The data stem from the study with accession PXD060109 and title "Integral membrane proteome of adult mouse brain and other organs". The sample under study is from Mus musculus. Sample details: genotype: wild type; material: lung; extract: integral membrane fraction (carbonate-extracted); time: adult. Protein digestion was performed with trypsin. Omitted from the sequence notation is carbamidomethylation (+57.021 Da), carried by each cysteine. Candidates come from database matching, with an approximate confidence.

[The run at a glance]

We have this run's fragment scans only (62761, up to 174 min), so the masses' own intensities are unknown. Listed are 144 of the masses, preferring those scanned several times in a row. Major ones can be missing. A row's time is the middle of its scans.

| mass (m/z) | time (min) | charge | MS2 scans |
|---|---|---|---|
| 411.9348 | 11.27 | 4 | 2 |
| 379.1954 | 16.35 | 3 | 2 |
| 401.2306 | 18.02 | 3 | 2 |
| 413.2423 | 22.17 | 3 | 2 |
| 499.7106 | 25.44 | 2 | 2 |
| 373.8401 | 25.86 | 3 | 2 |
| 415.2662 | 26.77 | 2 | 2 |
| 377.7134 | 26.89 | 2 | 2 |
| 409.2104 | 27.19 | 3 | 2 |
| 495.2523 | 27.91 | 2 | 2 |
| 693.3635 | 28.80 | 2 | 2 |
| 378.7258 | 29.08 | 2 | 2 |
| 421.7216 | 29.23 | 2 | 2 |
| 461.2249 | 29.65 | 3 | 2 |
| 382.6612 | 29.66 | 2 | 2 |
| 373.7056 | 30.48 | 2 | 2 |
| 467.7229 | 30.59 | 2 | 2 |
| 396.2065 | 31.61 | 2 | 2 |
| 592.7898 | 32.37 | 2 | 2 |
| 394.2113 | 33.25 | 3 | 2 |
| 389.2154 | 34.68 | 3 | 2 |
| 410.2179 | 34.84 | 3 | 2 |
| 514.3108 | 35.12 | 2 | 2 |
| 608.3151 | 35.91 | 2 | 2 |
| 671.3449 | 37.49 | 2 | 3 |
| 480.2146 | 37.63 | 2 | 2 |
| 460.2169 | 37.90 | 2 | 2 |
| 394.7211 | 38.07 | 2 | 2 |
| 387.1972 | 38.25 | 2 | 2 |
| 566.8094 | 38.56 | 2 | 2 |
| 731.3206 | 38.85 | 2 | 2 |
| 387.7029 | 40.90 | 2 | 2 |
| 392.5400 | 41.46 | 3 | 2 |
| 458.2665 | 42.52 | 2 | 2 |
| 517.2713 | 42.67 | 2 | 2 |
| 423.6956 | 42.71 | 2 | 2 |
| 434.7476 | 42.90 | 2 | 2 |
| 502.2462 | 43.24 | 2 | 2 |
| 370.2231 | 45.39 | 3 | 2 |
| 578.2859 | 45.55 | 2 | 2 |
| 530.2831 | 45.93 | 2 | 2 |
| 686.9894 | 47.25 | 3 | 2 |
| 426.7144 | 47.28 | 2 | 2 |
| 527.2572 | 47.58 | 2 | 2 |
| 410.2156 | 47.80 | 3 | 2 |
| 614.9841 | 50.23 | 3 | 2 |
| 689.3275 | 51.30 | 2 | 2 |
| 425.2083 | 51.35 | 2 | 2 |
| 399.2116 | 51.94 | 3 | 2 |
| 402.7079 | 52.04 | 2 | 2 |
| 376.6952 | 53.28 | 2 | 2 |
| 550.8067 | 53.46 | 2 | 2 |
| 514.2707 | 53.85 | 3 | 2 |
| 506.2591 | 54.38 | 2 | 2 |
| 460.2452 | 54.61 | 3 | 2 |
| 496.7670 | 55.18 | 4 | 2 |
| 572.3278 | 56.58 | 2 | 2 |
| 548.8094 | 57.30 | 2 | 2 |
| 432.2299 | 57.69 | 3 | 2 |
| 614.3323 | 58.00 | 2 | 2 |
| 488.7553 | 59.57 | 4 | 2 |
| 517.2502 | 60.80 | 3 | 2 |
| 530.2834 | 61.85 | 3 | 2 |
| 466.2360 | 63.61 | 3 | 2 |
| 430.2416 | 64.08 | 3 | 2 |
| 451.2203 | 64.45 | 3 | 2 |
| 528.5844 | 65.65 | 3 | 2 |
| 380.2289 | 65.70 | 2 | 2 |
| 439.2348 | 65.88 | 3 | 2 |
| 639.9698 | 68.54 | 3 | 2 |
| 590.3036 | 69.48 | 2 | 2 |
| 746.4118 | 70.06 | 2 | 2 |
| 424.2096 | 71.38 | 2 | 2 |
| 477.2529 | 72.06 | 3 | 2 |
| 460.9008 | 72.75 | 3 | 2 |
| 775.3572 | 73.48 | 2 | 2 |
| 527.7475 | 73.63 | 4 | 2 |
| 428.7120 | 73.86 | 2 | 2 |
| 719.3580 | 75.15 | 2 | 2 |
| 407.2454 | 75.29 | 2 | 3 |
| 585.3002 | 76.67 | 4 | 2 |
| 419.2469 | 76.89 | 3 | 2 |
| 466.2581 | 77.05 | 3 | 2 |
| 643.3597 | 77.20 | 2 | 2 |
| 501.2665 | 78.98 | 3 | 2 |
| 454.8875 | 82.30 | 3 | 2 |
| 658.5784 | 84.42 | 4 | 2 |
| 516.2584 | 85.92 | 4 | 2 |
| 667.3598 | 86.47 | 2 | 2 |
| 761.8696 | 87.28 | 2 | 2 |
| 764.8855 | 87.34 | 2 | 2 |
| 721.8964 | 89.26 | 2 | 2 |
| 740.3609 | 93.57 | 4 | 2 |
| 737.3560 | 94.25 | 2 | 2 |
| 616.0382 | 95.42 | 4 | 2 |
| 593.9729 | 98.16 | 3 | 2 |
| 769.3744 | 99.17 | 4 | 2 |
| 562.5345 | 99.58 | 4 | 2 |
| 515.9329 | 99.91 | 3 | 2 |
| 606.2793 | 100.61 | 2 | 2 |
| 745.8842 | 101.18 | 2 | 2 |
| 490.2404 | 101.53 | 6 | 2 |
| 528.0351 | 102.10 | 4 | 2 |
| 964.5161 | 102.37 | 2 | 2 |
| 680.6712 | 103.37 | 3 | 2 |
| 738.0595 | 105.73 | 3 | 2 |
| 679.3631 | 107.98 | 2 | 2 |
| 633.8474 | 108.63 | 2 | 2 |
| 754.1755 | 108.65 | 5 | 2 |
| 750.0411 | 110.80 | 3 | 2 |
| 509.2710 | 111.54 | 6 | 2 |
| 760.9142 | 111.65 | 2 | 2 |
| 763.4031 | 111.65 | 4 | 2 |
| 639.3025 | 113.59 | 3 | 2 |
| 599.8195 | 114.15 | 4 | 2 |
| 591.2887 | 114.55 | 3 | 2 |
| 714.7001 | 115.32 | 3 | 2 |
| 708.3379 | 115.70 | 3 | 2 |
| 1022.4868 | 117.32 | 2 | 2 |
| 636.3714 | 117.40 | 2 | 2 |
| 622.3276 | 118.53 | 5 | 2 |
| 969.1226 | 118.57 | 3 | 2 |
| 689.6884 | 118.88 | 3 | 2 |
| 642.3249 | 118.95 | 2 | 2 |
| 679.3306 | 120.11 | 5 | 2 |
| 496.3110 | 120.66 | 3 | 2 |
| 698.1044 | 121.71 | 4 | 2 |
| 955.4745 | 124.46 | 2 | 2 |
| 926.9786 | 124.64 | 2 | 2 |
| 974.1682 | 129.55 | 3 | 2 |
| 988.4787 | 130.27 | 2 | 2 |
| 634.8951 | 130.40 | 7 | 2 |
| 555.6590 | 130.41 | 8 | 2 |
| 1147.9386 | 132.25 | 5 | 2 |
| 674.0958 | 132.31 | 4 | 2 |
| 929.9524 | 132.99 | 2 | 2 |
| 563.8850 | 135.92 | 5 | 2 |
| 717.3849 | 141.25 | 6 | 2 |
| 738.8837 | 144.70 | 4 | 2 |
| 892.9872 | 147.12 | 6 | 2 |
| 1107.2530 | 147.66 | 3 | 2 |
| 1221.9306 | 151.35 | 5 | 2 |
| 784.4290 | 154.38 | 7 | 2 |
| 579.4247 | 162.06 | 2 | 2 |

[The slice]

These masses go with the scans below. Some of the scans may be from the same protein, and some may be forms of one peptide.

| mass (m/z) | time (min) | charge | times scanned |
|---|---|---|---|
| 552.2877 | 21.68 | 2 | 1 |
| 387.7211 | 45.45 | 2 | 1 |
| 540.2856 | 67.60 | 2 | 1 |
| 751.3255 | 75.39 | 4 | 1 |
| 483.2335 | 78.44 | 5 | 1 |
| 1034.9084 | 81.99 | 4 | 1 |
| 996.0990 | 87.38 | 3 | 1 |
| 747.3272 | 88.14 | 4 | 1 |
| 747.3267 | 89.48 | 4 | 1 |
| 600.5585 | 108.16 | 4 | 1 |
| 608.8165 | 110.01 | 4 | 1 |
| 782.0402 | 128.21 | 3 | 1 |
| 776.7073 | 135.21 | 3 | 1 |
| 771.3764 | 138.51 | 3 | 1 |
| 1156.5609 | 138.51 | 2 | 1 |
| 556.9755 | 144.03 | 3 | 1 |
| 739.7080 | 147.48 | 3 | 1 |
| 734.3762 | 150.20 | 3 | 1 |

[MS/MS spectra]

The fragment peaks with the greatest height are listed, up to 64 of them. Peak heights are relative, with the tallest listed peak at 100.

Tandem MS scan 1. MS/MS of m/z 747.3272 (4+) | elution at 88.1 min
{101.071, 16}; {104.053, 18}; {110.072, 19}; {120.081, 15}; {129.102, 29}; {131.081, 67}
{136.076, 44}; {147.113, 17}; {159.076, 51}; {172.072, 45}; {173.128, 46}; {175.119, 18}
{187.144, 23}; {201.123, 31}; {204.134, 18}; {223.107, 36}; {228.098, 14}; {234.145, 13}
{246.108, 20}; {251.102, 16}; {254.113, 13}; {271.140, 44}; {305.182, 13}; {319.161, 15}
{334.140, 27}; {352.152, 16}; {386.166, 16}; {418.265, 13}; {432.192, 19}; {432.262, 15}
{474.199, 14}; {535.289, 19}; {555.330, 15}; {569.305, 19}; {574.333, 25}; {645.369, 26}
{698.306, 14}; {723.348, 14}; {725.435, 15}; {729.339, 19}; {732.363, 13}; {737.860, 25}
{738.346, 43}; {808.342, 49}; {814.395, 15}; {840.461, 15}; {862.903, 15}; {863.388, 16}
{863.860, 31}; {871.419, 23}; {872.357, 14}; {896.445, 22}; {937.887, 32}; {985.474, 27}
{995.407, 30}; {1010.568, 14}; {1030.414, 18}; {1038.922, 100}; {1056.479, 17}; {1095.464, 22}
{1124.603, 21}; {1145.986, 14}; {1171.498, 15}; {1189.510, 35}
Candidate: SASYTVSTISDMQGYSHDCPTEHLN[Deamidated]GK 0.98
Protein: Calcitonin gene-related peptide type 1 receptor (Calcrl, Q9R1W5)
Peaks accounted for: y1 at 147.11; y2 at 204.13; y3 at 319.16; y5 at 569.31; y8 at 896.45; y9 at 1056.48; y10 at 1171.50; y12^2 at 698.31; y14^2 at 808.34; y16^2 at 937.89; y17^2 at 995.41; y18^2 at 1038.92; y19^2 at 1095.46; y20^2 at 1145.99; y21^2 at 1189.51; b2 at 159.08; b3 at 246.11; y1-H2O at 129.10; y15-NH3^2 at 863.86; y18-NH3^2 at 1030.41; b3-H2O at 228.10; a2 at 131.08; int(TV-CO) at 173.13; int(TV) at 201.12; int(SY-CO) at 223.11; int(SY) at 251.10; int(SYT-H2O) at 334.14; int(SYT) at 352.15; immonium Q at 101.07; immonium M at 104.05; immonium H at 110.07; immonium Y at 136.08

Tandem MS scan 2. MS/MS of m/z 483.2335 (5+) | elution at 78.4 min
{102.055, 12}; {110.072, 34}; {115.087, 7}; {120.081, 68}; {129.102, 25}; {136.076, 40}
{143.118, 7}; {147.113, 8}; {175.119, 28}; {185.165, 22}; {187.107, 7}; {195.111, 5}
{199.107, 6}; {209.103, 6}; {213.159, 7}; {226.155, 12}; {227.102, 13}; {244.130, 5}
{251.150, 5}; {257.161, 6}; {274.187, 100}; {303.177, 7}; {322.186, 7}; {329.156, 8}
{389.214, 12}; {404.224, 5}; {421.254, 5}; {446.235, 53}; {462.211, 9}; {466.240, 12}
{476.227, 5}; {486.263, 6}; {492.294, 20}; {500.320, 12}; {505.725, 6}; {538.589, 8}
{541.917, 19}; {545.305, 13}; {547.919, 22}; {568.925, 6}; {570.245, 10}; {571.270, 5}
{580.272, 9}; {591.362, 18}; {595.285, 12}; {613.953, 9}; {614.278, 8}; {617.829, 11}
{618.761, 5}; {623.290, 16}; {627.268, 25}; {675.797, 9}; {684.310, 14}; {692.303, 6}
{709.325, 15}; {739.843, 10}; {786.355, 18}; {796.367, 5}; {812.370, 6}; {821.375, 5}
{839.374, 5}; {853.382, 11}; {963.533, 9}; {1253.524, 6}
Candidate: RGDFFYHSENPKYPEVGDVR 0.99
Protein: Transmembrane protein 43 (Tmem43, Q9DBS1)
Peaks accounted for: y1 at 175.12; y2 at 274.19; y3 at 389.21; y3^2 at 195.11; y4 at 446.24; y5 at 545.31; b3 at 329.16; b4 at 476.23; b5 at 623.29; b6 at 786.36; b7^2 at 462.21; b8^2 at 505.73; b9^2 at 570.25; b10 at 1253.52; b10^2 at 627.27; b11^2 at 675.80; b12^2 at 739.84; b13^2 at 821.38; b13^3 at 547.92; b14^3 at 580.27; y2-NH3 at 257.16; b10-NH3^2 at 618.76; b13-H2O^2 at 812.37; int(PE-CO) at 199.11; int(PK) at 226.16; int(PE) at 227.10; immonium E at 102.06; immonium H at 110.07; immonium F at 120.08; immonium Y at 136.08
Probably mixed in: AHLVAVFNEYQR/3 at m/z 482.92, with b2 at 209.10; y2 at 303.18; b3 at 322.19; b4 at 421.25; y3 at 466.24; b5 at 492.29; b6 at 591.36; y4 at 595.29; y5 at 709.33

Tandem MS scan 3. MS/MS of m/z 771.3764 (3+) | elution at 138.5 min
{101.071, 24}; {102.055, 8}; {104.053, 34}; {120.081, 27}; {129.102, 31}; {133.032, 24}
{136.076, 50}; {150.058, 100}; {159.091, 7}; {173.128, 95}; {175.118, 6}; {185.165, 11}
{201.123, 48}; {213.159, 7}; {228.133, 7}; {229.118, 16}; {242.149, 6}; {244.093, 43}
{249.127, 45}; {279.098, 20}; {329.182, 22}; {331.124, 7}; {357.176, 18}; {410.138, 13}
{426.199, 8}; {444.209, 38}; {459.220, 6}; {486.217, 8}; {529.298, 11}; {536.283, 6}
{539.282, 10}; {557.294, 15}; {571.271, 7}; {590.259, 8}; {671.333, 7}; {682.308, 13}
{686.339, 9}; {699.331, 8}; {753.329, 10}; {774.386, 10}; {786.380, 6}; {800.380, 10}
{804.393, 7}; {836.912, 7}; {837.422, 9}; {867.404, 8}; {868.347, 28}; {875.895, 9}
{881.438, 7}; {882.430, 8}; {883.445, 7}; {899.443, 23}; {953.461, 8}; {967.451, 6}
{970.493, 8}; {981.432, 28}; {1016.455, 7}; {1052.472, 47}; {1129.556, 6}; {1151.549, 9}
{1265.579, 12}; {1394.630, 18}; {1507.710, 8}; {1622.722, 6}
Candidate: SIQDIENVALKSENMYDLVM 0.99
Protein: Calcitonin gene-related peptide type 1 receptor (Calcrl, Q9R1W5)
Peaks accounted for: y1 at 150.06; y2 at 249.13; b2 at 201.12; b3 at 329.18; b4 at 444.21; b5 at 557.29; b6 at 686.34; b7 at 800.38; b8 at 899.44; b9 at 970.49; b15^2 at 836.91; y6-H2O at 753.33; b4-H2O at 426.20; b5-H2O at 539.28; b8-H2O at 881.44; b8-NH3 at 882.43; b9-NH3 at 953.46; b17-NH3^2 at 967.45; a2 at 173.13; a5 at 529.30; int(LV-CO) at 185.17; int(LV) at 213.16; int(DI) at 229.12; int(IQ) at 242.15; int(QD) at 244.09; int(YD) at 279.10; int(SEN) at 331.12; int(IQD) at 357.18; int(MYD) at 410.14; int(KSEN) at 459.22; int(QDIE) at 486.22; immonium Q at 101.07; immonium E at 102.06; immonium M at 104.05; immonium Y at 136.08

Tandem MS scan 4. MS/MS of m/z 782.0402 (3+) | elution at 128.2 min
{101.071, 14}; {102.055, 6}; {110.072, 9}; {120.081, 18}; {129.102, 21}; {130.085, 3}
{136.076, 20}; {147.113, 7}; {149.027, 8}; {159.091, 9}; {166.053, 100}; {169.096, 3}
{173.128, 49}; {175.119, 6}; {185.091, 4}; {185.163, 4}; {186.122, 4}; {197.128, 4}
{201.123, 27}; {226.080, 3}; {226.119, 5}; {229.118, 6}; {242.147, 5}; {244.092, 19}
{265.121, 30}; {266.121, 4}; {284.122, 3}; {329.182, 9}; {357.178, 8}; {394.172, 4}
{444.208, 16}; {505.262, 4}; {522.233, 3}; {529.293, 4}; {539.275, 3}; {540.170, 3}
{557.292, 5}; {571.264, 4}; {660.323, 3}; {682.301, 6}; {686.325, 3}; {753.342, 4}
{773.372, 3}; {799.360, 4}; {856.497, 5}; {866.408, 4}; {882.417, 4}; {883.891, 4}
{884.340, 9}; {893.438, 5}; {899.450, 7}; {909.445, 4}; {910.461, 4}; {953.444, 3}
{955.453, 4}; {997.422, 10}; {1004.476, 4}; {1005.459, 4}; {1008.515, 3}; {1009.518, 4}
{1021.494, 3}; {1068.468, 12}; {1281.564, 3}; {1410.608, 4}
Relative to scan 3, the neutral mass is about 31.99 Da heavier. The peaks in common include scan 3's b2, b3, b4, b5 and b8.
Candidate: SIQDIENVALKSENM[Oxidation]YDLVM[Oxidation] 0.90
Protein: Calcitonin gene-related peptide type 1 receptor (Calcrl, Q9R1W5)
Peaks accounted for: y1 at 166.05; y2 at 265.12; b2 at 201.12; b3 at 329.18; b4 at 444.21; b5 at 557.29; b8 at 899.45; b8-NH3 at 882.42; a2 at 173.13; int(DI) at 229.12; int(IQ) at 242.15; int(QD) at 244.09; int(IQD) at 357.18; immonium Q at 101.07; immonium E at 102.06; immonium Y at 136.08

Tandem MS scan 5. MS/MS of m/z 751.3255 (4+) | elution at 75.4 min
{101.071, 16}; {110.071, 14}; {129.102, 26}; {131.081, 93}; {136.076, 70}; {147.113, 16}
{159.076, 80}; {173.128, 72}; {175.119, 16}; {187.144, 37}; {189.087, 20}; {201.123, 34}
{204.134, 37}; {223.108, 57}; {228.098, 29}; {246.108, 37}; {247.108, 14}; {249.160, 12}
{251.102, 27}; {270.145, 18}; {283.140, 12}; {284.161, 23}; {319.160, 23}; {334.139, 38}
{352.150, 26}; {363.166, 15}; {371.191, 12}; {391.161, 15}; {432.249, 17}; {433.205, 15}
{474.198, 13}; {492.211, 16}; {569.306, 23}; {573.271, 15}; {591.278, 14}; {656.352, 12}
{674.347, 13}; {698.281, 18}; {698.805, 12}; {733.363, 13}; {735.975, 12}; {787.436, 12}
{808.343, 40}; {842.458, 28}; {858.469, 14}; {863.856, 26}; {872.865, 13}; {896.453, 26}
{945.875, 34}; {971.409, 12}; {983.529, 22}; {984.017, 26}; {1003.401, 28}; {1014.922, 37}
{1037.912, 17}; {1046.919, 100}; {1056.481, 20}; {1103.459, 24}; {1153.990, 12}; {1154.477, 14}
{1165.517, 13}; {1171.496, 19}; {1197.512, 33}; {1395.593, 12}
Against scan 1, the neutral mass is about 15.99 Da heavier. Shared peaks include that scan's y1, y2, y3, y5, y8, y9, y10 and y14^2. Shifted by that mass, divided by the ion's charge: scan 1's y17^2 to 1003.40, y18^2 to 1046.92, y19^2 to 1103.46, y20^2 to 1153.99, y21^2 to 1197.51.
Candidate: SASYTVSTISDM[Oxidation]QGYSHDCPTEHLN[Deamidated]GK 0.99
Protein: Calcitonin gene-related peptide type 1 receptor (Calcrl, Q9R1W5)
Peaks accounted for: y1 at 147.11; y2 at 204.13; y3 at 319.16; y4 at 432.25; y5 at 569.31; y8 at 896.45; y9 at 1056.48; y10 at 1171.50; y12 at 1395.59; y14^2 at 808.34; y17^2 at 1003.40; y18^2 at 1046.92; y18^3 at 698.28; y19^2 at 1103.46; y19^3 at 735.98; y20^2 at 1153.99; y21^2 at 1197.51; b2 at 159.08; b3 at 246.11; y1-H2O at 129.10; y10-NH3 at 1154.48; y15-NH3^2 at 863.86; y17-CH4SO^2 at 971.41; y18-CH4SO^2 at 1014.92; y18-H2O^2 at 1037.91; b3-H2O at 228.10; b4-H2O at 391.16; b5-H2O at 492.21; b6-H2O at 591.28; a2 at 131.08; int(TV-CO) at 173.13; int(ST) at 189.09; int(TV) at 201.12; int(SY-CO) at 223.11; int(SY) at 251.10; int(SYT-H2O) at 334.14; int(SYT) at 352.15; immonium Q at 101.07; immonium H at 110.07; immonium Y at 136.08

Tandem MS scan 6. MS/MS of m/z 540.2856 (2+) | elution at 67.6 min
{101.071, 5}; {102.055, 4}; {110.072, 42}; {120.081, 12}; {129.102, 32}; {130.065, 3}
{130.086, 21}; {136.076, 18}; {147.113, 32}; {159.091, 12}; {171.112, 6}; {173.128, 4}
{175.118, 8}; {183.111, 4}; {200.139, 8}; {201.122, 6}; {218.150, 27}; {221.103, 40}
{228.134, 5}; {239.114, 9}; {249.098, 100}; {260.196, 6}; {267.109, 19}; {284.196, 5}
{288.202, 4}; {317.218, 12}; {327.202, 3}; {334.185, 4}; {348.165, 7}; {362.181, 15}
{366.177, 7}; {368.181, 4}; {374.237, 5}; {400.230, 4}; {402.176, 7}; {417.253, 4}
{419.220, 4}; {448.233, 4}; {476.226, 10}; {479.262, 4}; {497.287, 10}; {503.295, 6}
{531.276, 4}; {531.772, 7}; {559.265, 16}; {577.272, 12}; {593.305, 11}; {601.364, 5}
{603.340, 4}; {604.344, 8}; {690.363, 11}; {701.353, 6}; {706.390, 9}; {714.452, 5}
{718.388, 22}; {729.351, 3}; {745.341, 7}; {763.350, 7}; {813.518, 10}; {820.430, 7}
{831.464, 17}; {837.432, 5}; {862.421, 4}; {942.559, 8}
Candidate: [Gln->pyro-Glu]-QHINTWVAK 0.99
Protein: Serpin B6 (Serpinb6, Q60854)
Peaks accounted for: y1 at 147.11; y2 at 218.15; y3 at 317.22; y4 at 503.30; y5 at 604.34; y6 at 718.39; y7 at 831.46; b2 at 249.10; b3 at 362.18; b4 at 476.23; b5 at 577.27; b6 at 763.35; b7 at 862.42; y1-H2O at 129.10; y1-NH3 at 130.09; y2-H2O at 200.14; y2-NH3 at 201.12; b5-H2O at 559.27; b6-H2O at 745.34; a2 at 221.10; a3 at 334.19; a4 at 448.23; precursor-H2O^2 at 531.28; precursor-NH3^2 at 531.77; int(VA) at 171.11; int(IN) at 228.13; int(NTW) at 402.18; immonium Q at 101.07; immonium H at 110.07; immonium W at 159.09
Probably mixed in: HEVININLK/2 at m/z 540.31, with y2 at 260.20; b2 at 267.11; b3 at 366.18; y3 at 374.24; b4 at 479.26; b5 at 593.31; y5 at 601.36; b6 at 706.39; y6 at 714.45; y7 at 813.52; b7 at 820.43; y8 at 942.56

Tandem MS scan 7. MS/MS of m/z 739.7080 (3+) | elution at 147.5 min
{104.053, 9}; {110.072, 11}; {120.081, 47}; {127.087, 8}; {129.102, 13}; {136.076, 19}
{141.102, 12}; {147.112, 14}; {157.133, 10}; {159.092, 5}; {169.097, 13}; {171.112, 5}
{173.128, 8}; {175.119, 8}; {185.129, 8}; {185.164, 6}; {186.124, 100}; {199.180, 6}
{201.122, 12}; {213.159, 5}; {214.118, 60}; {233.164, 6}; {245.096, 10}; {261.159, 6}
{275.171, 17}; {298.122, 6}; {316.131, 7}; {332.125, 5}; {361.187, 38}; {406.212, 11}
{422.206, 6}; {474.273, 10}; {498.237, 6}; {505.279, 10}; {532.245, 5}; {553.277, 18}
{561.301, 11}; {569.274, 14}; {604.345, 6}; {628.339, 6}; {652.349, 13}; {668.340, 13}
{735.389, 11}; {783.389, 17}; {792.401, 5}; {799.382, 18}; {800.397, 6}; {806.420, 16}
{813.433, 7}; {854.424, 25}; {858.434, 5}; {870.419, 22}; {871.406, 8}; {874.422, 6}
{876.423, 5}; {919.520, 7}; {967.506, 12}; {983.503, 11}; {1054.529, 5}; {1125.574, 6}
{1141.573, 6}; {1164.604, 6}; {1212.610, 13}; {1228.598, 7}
Candidate: NVFLSPMSISSALAM[Oxidation]VFMGAK 0.50 / NVFLSPMSISSALAMVFM[Oxidation]GAK 0.35 / NVFLSPM[Oxidation]SISSALAMVFMGAK 0.15
Localization is not certain.
Protein: Serpin B6 (Serpinb6, Q60854)
Fragments explained for the leading candidate: y1 at 147.11; y3 at 275.17; y4 at 406.21; y5 at 553.28; y6 at 652.35; y7 at 799.38; y8 at 870.42; y9 at 983.50; y11 at 1141.57; y12 at 1228.60; b2 at 214.12; b3 at 361.19; b4 at 474.27; b5 at 561.30; b8 at 876.42; y1-H2O at 129.10; y2-NH3 at 201.12; y7-CH4SO at 735.39; y8-CH4SO at 806.42; y12-CH4SO at 1164.60; a2 at 186.12; int(AL-CO) at 157.13; int(AL) at 185.13; int(FL-CO) at 233.16; int(FL) at 261.16; int(SPM-H2O) at 298.12; int(SPM) at 316.13; immonium M at 104.05; immonium F at 120.08

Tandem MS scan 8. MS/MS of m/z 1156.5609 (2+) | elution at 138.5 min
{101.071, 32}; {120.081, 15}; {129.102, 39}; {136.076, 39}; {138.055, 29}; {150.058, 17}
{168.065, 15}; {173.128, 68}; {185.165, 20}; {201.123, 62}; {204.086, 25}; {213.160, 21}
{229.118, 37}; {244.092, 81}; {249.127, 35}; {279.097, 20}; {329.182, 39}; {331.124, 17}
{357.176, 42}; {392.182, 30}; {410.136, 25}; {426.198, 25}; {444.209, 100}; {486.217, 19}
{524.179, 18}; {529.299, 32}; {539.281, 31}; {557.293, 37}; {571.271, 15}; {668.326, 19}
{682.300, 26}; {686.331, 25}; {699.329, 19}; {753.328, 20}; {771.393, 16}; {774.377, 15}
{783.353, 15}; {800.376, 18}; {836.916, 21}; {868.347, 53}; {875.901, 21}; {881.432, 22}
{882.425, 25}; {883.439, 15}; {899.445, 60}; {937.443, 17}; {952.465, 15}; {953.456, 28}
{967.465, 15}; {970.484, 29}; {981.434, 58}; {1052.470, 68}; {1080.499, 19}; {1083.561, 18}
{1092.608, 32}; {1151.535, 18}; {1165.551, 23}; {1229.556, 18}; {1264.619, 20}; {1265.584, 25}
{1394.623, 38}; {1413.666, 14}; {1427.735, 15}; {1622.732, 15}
The same neutral mass as scan 3, in a different charge state and at about the same time. Shared peaks include that scan's b5, b6, b7, b8, b9, b15^2, y1 and y2.
Candidate: SIQDIENVALKSENMYDLVM 0.99
Protein: Calcitonin gene-related peptide type 1 receptor (Calcrl, Q9R1W5)
Peaks accounted for: y1 at 150.06; y2 at 249.13; y10 at 1229.56; y12 at 1413.67; b2 at 201.12; b3 at 329.18; b4 at 444.21; b5 at 557.29; b6 at 686.33; b7 at 800.38; b8 at 899.45; b9 at 970.48; b10 at 1083.56; b13 at 1427.74; b14^2 at 771.39; b15^2 at 836.92; y6-H2O at 753.33; b4-H2O at 426.20; b5-H2O at 539.28; b6-H2O at 668.33; b7-NH3 at 783.35; b8-H2O at 881.43; b8-NH3 at 882.43; b9-H2O at 952.47; b9-NH3 at 953.46; a2 at 173.13; a5 at 529.30; int(LV-CO) at 185.17; int(LV) at 213.16; int(DI) at 229.12; int(QD) at 244.09; int(YD) at 279.10; int(SEN) at 331.12; int(IQD) at 357.18; int(YDL) at 392.18; int(MYD) at 410.14; int(QDIE) at 486.22; int(NMYD) at 524.18; immonium Q at 101.07; immonium Y at 136.08

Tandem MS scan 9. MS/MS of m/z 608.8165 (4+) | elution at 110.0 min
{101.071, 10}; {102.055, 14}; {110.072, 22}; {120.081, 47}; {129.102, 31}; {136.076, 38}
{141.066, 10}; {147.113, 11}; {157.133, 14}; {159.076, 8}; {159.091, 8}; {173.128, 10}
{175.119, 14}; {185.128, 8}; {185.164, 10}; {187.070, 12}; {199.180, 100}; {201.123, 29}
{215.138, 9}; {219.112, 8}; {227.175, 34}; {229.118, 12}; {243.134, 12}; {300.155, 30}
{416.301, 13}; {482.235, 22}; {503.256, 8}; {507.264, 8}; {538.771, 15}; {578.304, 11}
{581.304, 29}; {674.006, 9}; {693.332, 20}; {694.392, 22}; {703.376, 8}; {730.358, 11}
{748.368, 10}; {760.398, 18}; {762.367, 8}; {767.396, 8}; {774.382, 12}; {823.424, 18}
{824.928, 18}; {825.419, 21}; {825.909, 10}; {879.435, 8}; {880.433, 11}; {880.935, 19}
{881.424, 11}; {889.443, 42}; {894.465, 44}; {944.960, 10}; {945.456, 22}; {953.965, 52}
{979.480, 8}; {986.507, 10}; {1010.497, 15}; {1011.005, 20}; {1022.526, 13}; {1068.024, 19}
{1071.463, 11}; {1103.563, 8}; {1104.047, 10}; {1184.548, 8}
Candidate: ILADLEEENRNLQAEYDRLK 0.99
Protein: Dystrophin (Dmd, P11531)
Peaks accounted for: y1 at 147.11; y3 at 416.30; y5 at 694.39; y6 at 823.42; y7 at 894.47; y8 at 1022.53; y11^2 at 703.38; y12^2 at 760.40; y12^3 at 507.26; y13^2 at 824.93; y14^2 at 889.44; y15^2 at 953.97; y16^2 at 1010.50; y16^3 at 674.01; y17^2 at 1068.02; b2 at 227.18; y1-H2O at 129.10; y8-NH3^2 at 503.26; y14-H2O^2 at 880.43; y14-NH3^2 at 880.94; y15-H2O^2 at 944.96; y15-NH3^2 at 945.46; a2 at 199.18; int(LA-CO) at 157.13; int(AD-CO) at 159.08; int(LA) at 185.13; int(AD) at 187.07; int(DL-CO) at 201.12; int(LE-CO) at 215.14; int(DL) at 229.12; int(LE) at 243.13; int(LAD) at 300.16; immonium Q at 101.07; immonium E at 102.06; immonium Y at 136.08; y16^2+i at 1011.01

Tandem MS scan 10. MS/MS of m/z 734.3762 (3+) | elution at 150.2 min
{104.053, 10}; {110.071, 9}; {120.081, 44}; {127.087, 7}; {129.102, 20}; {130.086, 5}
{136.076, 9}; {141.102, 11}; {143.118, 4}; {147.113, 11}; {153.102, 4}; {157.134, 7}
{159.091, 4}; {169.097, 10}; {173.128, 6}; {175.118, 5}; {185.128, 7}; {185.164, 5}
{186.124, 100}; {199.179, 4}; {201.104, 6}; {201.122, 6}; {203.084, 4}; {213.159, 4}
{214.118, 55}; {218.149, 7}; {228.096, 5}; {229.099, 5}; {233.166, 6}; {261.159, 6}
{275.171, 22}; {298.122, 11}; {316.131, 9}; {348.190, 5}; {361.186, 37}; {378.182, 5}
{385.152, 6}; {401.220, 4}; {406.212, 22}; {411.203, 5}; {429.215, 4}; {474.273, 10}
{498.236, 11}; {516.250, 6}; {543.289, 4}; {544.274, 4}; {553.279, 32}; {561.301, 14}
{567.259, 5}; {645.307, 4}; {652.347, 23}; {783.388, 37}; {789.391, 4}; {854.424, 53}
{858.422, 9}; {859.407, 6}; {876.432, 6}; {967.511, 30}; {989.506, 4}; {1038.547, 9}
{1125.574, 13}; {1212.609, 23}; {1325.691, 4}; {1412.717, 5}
Candidate: NVFLSPMSISSALAMVFMGAK 0.99
Protein: Serpin B6 (Serpinb6, Q60854)
Peaks accounted for: y1 at 147.11; y2 at 218.15; y3 at 275.17; y4 at 406.21; y5 at 553.28; y6 at 652.35; y7 at 783.39; y8 at 854.42; y9 at 967.51; y10 at 1038.55; y11 at 1125.57; y12 at 1212.61; y13 at 1325.69; y14 at 1412.72; b2 at 214.12; b3 at 361.19; b4 at 474.27; b5 at 561.30; b7 at 789.39; b8 at 876.43; b9 at 989.51; y1-H2O at 129.10; y1-NH3 at 130.09; y2-NH3 at 201.12; b5-H2O at 543.29; b5-NH3 at 544.27; b8-H2O at 858.42; b8-NH3 at 859.41; a2 at 186.12; int(AL-CO) at 157.13; int(AL) at 185.13; int(PM-CO) at 201.10; int(AM) at 203.08; int(PM) at 229.10; int(FL-CO) at 233.17; int(FL) at 261.16; int(SPM-H2O) at 298.12; int(SPM) at 316.13; int(FLS) at 348.19; int(MVF) at 378.18; int(LSPM) at 429.22; int(PMSIS) at 516.25; immonium M at 104.05; immonium F at 120.08

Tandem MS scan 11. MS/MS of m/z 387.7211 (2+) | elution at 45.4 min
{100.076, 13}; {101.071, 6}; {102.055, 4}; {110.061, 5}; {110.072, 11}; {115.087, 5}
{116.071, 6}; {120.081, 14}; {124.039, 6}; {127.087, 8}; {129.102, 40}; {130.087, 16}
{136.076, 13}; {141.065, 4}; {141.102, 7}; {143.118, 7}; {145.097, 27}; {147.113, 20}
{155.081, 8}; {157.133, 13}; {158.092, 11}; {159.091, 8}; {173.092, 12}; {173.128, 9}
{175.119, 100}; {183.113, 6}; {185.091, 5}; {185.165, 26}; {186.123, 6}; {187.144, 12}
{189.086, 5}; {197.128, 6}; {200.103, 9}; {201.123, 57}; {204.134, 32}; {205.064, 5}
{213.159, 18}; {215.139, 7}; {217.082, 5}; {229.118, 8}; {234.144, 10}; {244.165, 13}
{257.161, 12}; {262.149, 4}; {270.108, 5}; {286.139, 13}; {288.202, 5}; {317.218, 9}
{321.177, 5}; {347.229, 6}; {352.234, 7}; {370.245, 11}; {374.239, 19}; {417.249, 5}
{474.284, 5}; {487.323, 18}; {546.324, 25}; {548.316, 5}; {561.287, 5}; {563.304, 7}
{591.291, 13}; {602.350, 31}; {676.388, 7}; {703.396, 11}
Candidate: ATDLGLGK 0.99
Protein: Proton-coupled zinc antiporter SLC30A9, mitochondrial (Slc30a9, Q5IRJ6)
Peaks accounted for: y1 at 147.11; y2 at 204.13; y3 at 317.22; y4 at 374.24; y5 at 487.32; y5^2 at 244.17; y6 at 602.35; y7 at 703.40; b2 at 173.09; y1-H2O at 129.10; y1-NH3 at 130.09; y2-H2O at 186.12; b2-H2O at 155.08; b3-H2O at 270.11; a2 at 145.10; int(DLG) at 286.14

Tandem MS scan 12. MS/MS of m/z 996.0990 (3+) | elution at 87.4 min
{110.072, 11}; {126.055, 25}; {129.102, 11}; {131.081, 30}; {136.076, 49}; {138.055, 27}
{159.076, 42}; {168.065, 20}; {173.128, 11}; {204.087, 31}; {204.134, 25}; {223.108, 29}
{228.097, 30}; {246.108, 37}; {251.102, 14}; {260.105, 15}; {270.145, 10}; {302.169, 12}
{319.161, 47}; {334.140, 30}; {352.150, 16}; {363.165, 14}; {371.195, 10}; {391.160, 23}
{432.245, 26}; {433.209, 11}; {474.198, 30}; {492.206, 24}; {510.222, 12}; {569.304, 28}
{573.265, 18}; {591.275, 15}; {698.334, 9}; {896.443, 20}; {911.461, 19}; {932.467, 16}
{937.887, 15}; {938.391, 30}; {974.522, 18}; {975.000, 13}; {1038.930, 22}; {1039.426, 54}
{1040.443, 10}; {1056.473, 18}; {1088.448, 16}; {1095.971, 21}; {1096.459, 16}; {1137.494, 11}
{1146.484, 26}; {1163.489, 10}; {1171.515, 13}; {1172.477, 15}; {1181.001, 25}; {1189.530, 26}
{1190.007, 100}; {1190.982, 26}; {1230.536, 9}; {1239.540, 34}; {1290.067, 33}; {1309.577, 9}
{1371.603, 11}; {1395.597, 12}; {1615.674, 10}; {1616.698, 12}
Same neutral mass as scan 1, at another charge. The peaks in common include scan 1's y2, y3, y5, y8, y9, y10, y16^2 and y18^2.
Candidate: SASYTVSTISDMQGYSHDCPTEHLN[Deamidated]GK 0.99
Protein: Calcitonin gene-related peptide type 1 receptor (Calcrl, Q9R1W5)
Peaks accounted for: y2 at 204.13; y3 at 319.16; y4 at 432.25; y5 at 569.30; y6 at 698.33; y8 at 896.44; y9 at 1056.47; y10 at 1171.52; y12 at 1395.60; y14 at 1615.67; y16^2 at 937.89; y18^2 at 1038.93; b2 at 159.08; b3 at 246.11; b5 at 510.22; b13 at 1371.60; y1-H2O at 129.10; y20-NH3^2 at 1137.49; y21-NH3^2 at 1181.00; y22-NH3^2 at 1230.54; b3-H2O at 228.10; b4-H2O at 391.16; b5-H2O at 492.21; b6-H2O at 591.28; a2 at 131.08; int(SY-CO) at 223.11; int(SY) at 251.10; int(MQ) at 260.11; int(STI) at 302.17; int(SYT-H2O) at 334.14; int(SYT) at 352.15; immonium H at 110.07; immonium Y at 136.08; y16^2+i at 938.39; y18^2+i at 1039.43

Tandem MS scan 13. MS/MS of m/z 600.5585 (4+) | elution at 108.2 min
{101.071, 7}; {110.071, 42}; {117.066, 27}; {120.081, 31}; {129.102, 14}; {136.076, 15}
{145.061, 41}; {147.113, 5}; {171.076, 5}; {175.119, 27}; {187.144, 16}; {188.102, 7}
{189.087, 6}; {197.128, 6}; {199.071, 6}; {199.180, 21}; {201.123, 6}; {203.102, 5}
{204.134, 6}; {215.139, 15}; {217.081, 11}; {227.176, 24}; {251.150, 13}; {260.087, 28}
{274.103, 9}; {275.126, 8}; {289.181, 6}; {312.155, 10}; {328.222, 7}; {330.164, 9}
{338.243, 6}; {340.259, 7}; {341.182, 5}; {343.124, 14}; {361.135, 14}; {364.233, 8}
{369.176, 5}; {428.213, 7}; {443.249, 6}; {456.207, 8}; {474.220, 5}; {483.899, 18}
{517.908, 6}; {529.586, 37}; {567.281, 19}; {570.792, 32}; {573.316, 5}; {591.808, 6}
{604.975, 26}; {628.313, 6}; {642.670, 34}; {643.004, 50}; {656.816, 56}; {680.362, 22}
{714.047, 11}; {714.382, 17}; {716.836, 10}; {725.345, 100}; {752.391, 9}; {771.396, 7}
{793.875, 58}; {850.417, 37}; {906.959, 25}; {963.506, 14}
Candidate: SGDTLLLLHHGDFSAEEVFRR 0.99
Protein: Transmembrane protein 43 (Tmem43, Q9DBS1)
Peaks accounted for: y1 at 175.12; y4^2 at 289.18; y9^2 at 570.79; y11^2 at 656.82; y12^2 at 725.35; y12^3 at 483.90; y13^2 at 793.88; y13^3 at 529.59; y14^2 at 850.42; y14^3 at 567.28; y15^2 at 906.96; y15^3 at 604.98; y16^2 at 963.51; y16^3 at 642.67; y17^3 at 680.36; y18^3 at 714.05; y19^3 at 752.39; y20^3 at 771.40; b2 at 145.06; b3 at 260.09; b4 at 361.14; b5 at 474.22; y12-NH3^2 at 716.84; b4-H2O at 343.12; b5-H2O at 456.21; a2 at 117.07; int(TL-CO) at 187.14; int(DT-CO) at 189.09; int(TL-H2O) at 197.13; int(DT-H2O) at 199.07; int(LL-CO) at 199.18; int(TL) at 215.14; int(DT) at 217.08; int(LL) at 227.18; int(LH) at 251.15; int(GDT) at 274.10; int(HH) at 275.13; int(DTL-H2O) at 312.16; int(TLL) at 328.22; int(DTL) at 330.16; int(LLL) at 340.26; int(LLH) at 364.23; int(DTLL) at 443.25; immonium H at 110.07; immonium F at 120.08; y16^3+i at 643.00; y18^3+i at 714.38

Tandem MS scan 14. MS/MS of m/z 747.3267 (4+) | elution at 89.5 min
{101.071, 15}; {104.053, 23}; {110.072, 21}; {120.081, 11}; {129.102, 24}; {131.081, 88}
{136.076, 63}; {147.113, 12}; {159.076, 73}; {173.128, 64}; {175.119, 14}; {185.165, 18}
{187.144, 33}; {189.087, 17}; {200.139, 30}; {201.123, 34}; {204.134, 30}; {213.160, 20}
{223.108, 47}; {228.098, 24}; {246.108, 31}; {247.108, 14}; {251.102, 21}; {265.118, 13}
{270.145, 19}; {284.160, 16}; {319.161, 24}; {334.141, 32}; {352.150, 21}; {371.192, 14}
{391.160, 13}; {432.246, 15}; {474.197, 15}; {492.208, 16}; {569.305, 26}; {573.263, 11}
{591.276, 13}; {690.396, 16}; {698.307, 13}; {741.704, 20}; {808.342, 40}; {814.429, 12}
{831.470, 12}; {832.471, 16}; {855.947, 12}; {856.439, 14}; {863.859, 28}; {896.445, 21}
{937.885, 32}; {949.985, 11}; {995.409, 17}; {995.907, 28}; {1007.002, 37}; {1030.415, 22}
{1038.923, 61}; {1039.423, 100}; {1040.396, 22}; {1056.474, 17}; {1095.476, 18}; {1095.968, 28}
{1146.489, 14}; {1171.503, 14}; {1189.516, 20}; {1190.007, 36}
The same precursor as scan 1. The peaks in common include that scan's y10, y12^2, y14^2, y16^2, y17^2, y18^2, y19^2 and y21^2.
Candidate: SASYTVSTISDMQGYSHDCPTEHLN[Deamidated]GK 0.98
Protein: Calcitonin gene-related peptide type 1 receptor (Calcrl, Q9R1W5)
Peaks accounted for: y1 at 147.11; y2 at 204.13; y3 at 319.16; y4 at 432.25; y5 at 569.31; y8 at 896.45; y9 at 1056.47; y10 at 1171.50; y12^2 at 698.31; y14^2 at 808.34; y16^2 at 937.89; y17^2 at 995.41; y18^2 at 1038.92; y19^2 at 1095.48; y21^2 at 1189.52; b2 at 159.08; b3 at 246.11; y1-H2O at 129.10; y15-NH3^2 at 863.86; y18-NH3^2 at 1030.42; b3-H2O at 228.10; b4-H2O at 391.16; b5-H2O at 492.21; b6-H2O at 591.28; a2 at 131.08; int(TV-CO) at 173.13; int(ST) at 189.09; int(TV) at 201.12; int(SY-CO) at 223.11; int(YT-H2O) at 247.11; int(SY) at 251.10; int(YT) at 265.12; int(SYT-H2O) at 334.14; int(SYT) at 352.15; immonium Q at 101.07; immonium M at 104.05; immonium H at 110.07; immonium Y at 136.08; y17^2+i at 995.91; y18^2+i at 1039.42

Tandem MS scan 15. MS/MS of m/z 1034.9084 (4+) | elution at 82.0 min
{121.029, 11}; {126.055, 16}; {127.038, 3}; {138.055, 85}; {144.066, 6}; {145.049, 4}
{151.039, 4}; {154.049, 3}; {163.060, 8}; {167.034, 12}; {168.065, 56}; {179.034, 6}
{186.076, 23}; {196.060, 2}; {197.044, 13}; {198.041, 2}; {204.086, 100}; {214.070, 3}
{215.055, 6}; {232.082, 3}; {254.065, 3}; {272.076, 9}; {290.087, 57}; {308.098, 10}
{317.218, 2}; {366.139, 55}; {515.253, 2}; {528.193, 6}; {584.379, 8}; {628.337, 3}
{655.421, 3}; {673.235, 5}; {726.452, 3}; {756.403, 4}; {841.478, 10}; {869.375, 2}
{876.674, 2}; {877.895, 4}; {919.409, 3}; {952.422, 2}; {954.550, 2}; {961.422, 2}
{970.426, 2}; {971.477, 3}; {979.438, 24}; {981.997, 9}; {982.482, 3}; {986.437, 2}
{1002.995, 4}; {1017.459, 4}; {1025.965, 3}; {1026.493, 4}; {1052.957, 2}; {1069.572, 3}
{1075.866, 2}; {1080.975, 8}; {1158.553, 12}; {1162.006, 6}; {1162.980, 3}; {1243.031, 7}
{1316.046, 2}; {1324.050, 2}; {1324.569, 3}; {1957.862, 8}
Candidate: unknown

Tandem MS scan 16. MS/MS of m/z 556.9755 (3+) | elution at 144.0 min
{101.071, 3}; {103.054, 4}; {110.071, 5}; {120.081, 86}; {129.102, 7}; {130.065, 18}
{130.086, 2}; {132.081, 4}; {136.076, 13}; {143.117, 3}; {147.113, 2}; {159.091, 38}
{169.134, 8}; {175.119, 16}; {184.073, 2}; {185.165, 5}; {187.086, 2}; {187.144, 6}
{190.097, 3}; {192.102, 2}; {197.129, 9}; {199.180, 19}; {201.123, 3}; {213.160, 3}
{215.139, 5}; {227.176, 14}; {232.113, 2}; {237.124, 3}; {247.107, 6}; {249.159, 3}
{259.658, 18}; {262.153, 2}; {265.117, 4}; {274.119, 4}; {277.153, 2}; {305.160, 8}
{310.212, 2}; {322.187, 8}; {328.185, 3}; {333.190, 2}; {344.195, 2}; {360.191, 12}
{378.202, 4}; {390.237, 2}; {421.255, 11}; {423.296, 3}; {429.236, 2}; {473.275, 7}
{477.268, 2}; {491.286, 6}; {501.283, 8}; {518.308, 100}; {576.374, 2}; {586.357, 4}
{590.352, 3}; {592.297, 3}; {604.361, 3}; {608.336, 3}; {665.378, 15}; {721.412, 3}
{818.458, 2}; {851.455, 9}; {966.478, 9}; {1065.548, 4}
Candidate: ILYTLVDWFPVFR 0.99
Protein: Transmembrane protein 43 (Tmem43, Q9DBS1)
Peaks accounted for: y1 at 175.12; y2 at 322.19; y3 at 421.26; y4 at 518.31; y4^2 at 259.66; y5 at 665.38; y5^2 at 333.19; y6 at 851.46; y7 at 966.48; y8 at 1065.55; b2 at 227.18; b3 at 390.24; b4 at 491.29; b5 at 604.36; b7 at 818.46; y2-NH3 at 305.16; y4-NH3 at 501.28; b4-H2O at 473.28; b5-H2O at 586.36; a2 at 199.18; a5 at 576.37; int(PV-CO) at 169.13; int(LV-CO) at 185.17; int(TL-CO) at 187.14; int(PV) at 197.13; int(LV) at 213.16; int(TL) at 215.14; int(YT-CO) at 237.12; int(YT-H2O) at 247.11; int(LY-CO) at 249.16; int(YT) at 265.12; int(LY) at 277.15; int(LVD) at 328.19; int(FPV) at 344.20; int(LYT-H2O) at 360.19; int(LYT) at 378.20; int(TLVD) at 429.24; int(YTLV) at 477.27; immonium F at 120.08; immonium Y at 136.08; immonium W at 159.09

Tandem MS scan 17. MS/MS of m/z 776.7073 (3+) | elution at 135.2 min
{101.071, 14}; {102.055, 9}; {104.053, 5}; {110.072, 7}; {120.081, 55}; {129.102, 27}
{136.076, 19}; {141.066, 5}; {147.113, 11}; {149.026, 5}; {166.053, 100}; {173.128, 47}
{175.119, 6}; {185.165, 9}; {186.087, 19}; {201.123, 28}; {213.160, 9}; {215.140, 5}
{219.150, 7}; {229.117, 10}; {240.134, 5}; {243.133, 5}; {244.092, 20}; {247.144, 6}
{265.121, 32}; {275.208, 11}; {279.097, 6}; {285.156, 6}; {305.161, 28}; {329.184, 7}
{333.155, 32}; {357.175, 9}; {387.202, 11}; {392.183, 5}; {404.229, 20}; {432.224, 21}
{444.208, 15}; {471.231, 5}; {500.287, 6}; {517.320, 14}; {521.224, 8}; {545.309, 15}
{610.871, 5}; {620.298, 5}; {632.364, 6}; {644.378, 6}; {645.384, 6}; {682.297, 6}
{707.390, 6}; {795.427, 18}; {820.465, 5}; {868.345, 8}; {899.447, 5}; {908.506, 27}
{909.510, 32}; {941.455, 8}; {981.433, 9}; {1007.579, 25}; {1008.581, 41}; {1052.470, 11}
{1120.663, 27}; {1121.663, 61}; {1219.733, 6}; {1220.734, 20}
Relative to scan 4, this peptide measures about 16.00 Da lighter. Shared peaks include scan 4's b2, b3, b4, b8, y1 and y2.
Candidate: SIQDIENVALKSENMYDLVM[Oxidation] 0.90
Protein: Calcitonin gene-related peptide type 1 receptor (Calcrl, Q9R1W5)
Peaks accounted for: y1 at 166.05; y2 at 265.12; b2 at 201.12; b3 at 329.18; b4 at 444.21; b8 at 899.45; a2 at 173.13; int(NVA) at 285.16; int(IQD) at 357.18; int(YDL) at 392.18; immonium Q at 101.07; immonium E at 102.06; immonium M at 104.05; immonium Y at 136.08

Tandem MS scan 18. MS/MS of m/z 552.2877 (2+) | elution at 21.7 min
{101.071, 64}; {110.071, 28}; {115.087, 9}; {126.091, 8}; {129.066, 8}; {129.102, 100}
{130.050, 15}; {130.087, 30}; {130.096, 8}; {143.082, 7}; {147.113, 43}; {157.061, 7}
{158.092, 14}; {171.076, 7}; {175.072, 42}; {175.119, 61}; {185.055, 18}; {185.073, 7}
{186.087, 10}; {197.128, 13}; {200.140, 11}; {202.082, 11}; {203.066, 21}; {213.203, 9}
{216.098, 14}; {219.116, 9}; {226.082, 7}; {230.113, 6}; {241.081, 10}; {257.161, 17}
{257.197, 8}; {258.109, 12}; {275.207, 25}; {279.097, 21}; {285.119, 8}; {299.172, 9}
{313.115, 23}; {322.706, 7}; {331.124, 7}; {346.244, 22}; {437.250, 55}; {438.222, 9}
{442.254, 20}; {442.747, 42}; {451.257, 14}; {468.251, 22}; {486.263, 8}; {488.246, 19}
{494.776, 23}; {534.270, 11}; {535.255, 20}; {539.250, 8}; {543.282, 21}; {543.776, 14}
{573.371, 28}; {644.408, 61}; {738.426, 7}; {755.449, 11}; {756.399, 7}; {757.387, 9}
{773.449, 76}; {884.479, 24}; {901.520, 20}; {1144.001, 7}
Candidate: DSQEANLAKK 0.99
Protein: Emopamil-binding protein-like (Ebpl, Q9D0P0)
Peaks accounted for: y1 at 147.11; y2 at 275.21; y3 at 346.24; y5 at 573.37; y6 at 644.41; y6^2 at 322.71; y7 at 773.45; y8^2 at 451.26; y9^2 at 494.78; b2 at 203.07; b3 at 331.12; y1-H2O at 129.10; y1-NH3 at 130.09; y2-H2O at 257.20; y8-NH3 at 884.48; y8-H2O^2 at 442.25; y8-NH3^2 at 442.75; y9-NH3^2 at 486.26; b2-H2O at 185.06; b3-H2O at 313.12; a2 at 175.07; precursor-H2O^2 at 543.28; precursor-NH3^2 at 543.78; int(AN-CO) at 158.09; int(AN) at 186.09; int(AK) at 200.14; int(SQ) at 216.10; int(QE-CO) at 230.11; int(QE) at 258.11; int(ANL) at 299.17; immonium Q at 101.07

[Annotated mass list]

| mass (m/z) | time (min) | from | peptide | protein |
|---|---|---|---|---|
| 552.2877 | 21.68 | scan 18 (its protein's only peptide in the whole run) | DSQEANLAKK | Ebpl (rests on one peptide) |
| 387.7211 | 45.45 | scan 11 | ATDLGLGK | Slc30a9 |
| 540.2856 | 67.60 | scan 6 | [Gln->pyro-Glu]-QHINTWVAK | Serpinb6 |
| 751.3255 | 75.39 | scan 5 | SASYTVSTISDM[Oxidation]QGYSHDCPTEHLN[Deamidated]GK | Calcrl |
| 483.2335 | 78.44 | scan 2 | RGDFFYHSENPKYPEVGDVR | Tmem43 |
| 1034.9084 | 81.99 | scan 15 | unknown | - |
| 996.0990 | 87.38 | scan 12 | SASYTVSTISDMQGYSHDCPTEHLN[Deamidated]GK | Calcrl |
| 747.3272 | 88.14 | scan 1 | SASYTVSTISDMQGYSHDCPTEHLN[Deamidated]GK | Calcrl |
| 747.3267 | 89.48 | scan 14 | SASYTVSTISDMQGYSHDCPTEHLN[Deamidated]GK | Calcrl |
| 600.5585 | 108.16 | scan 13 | SGDTLLLLHHGDFSAEEVFRR | Tmem43 |
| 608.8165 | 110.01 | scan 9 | ILADLEEENRNLQAEYDRLK | Dmd |
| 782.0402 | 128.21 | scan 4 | SIQDIENVALKSENM[Oxidation]YDLVM[Oxidation] | Calcrl |
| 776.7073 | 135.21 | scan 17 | SIQDIENVALKSENMYDLVM[Oxidation] | Calcrl |
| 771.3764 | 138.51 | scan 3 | SIQDIENVALKSENMYDLVM | Calcrl |
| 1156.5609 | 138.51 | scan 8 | SIQDIENVALKSENMYDLVM | Calcrl |
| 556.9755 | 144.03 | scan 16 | ILYTLVDWFPVFR | Tmem43 |
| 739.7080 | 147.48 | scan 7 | NVFLSPMSISSALAM[Oxidation]VFMGAK (site uncertain) | Serpinb6 |
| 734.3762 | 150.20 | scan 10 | NVFLSPMSISSALAMVFMGAK | Serpinb6 |

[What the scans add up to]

- Scans 1, 3, 4, 5, 8, 12, 14 and 17: 2 peptides of Calcitonin gene-related peptide type 1 receptor (Calcrl, Q9R1W5). These scans cover residues 417-463 of its 463 residues.
- Scans 2, 13 and 16: 3 peptides of Transmembrane protein 43 (Tmem43, Q9DBS1). These scans cover residues 221-240, 279-299 and 329-341 of its 400 residues.
- Scans 6, 7 and 10: 2 peptides of Serpin B6 (Serpinb6, Q60854). These scans cover residues 26-46 and 134-142 of its 378 residues.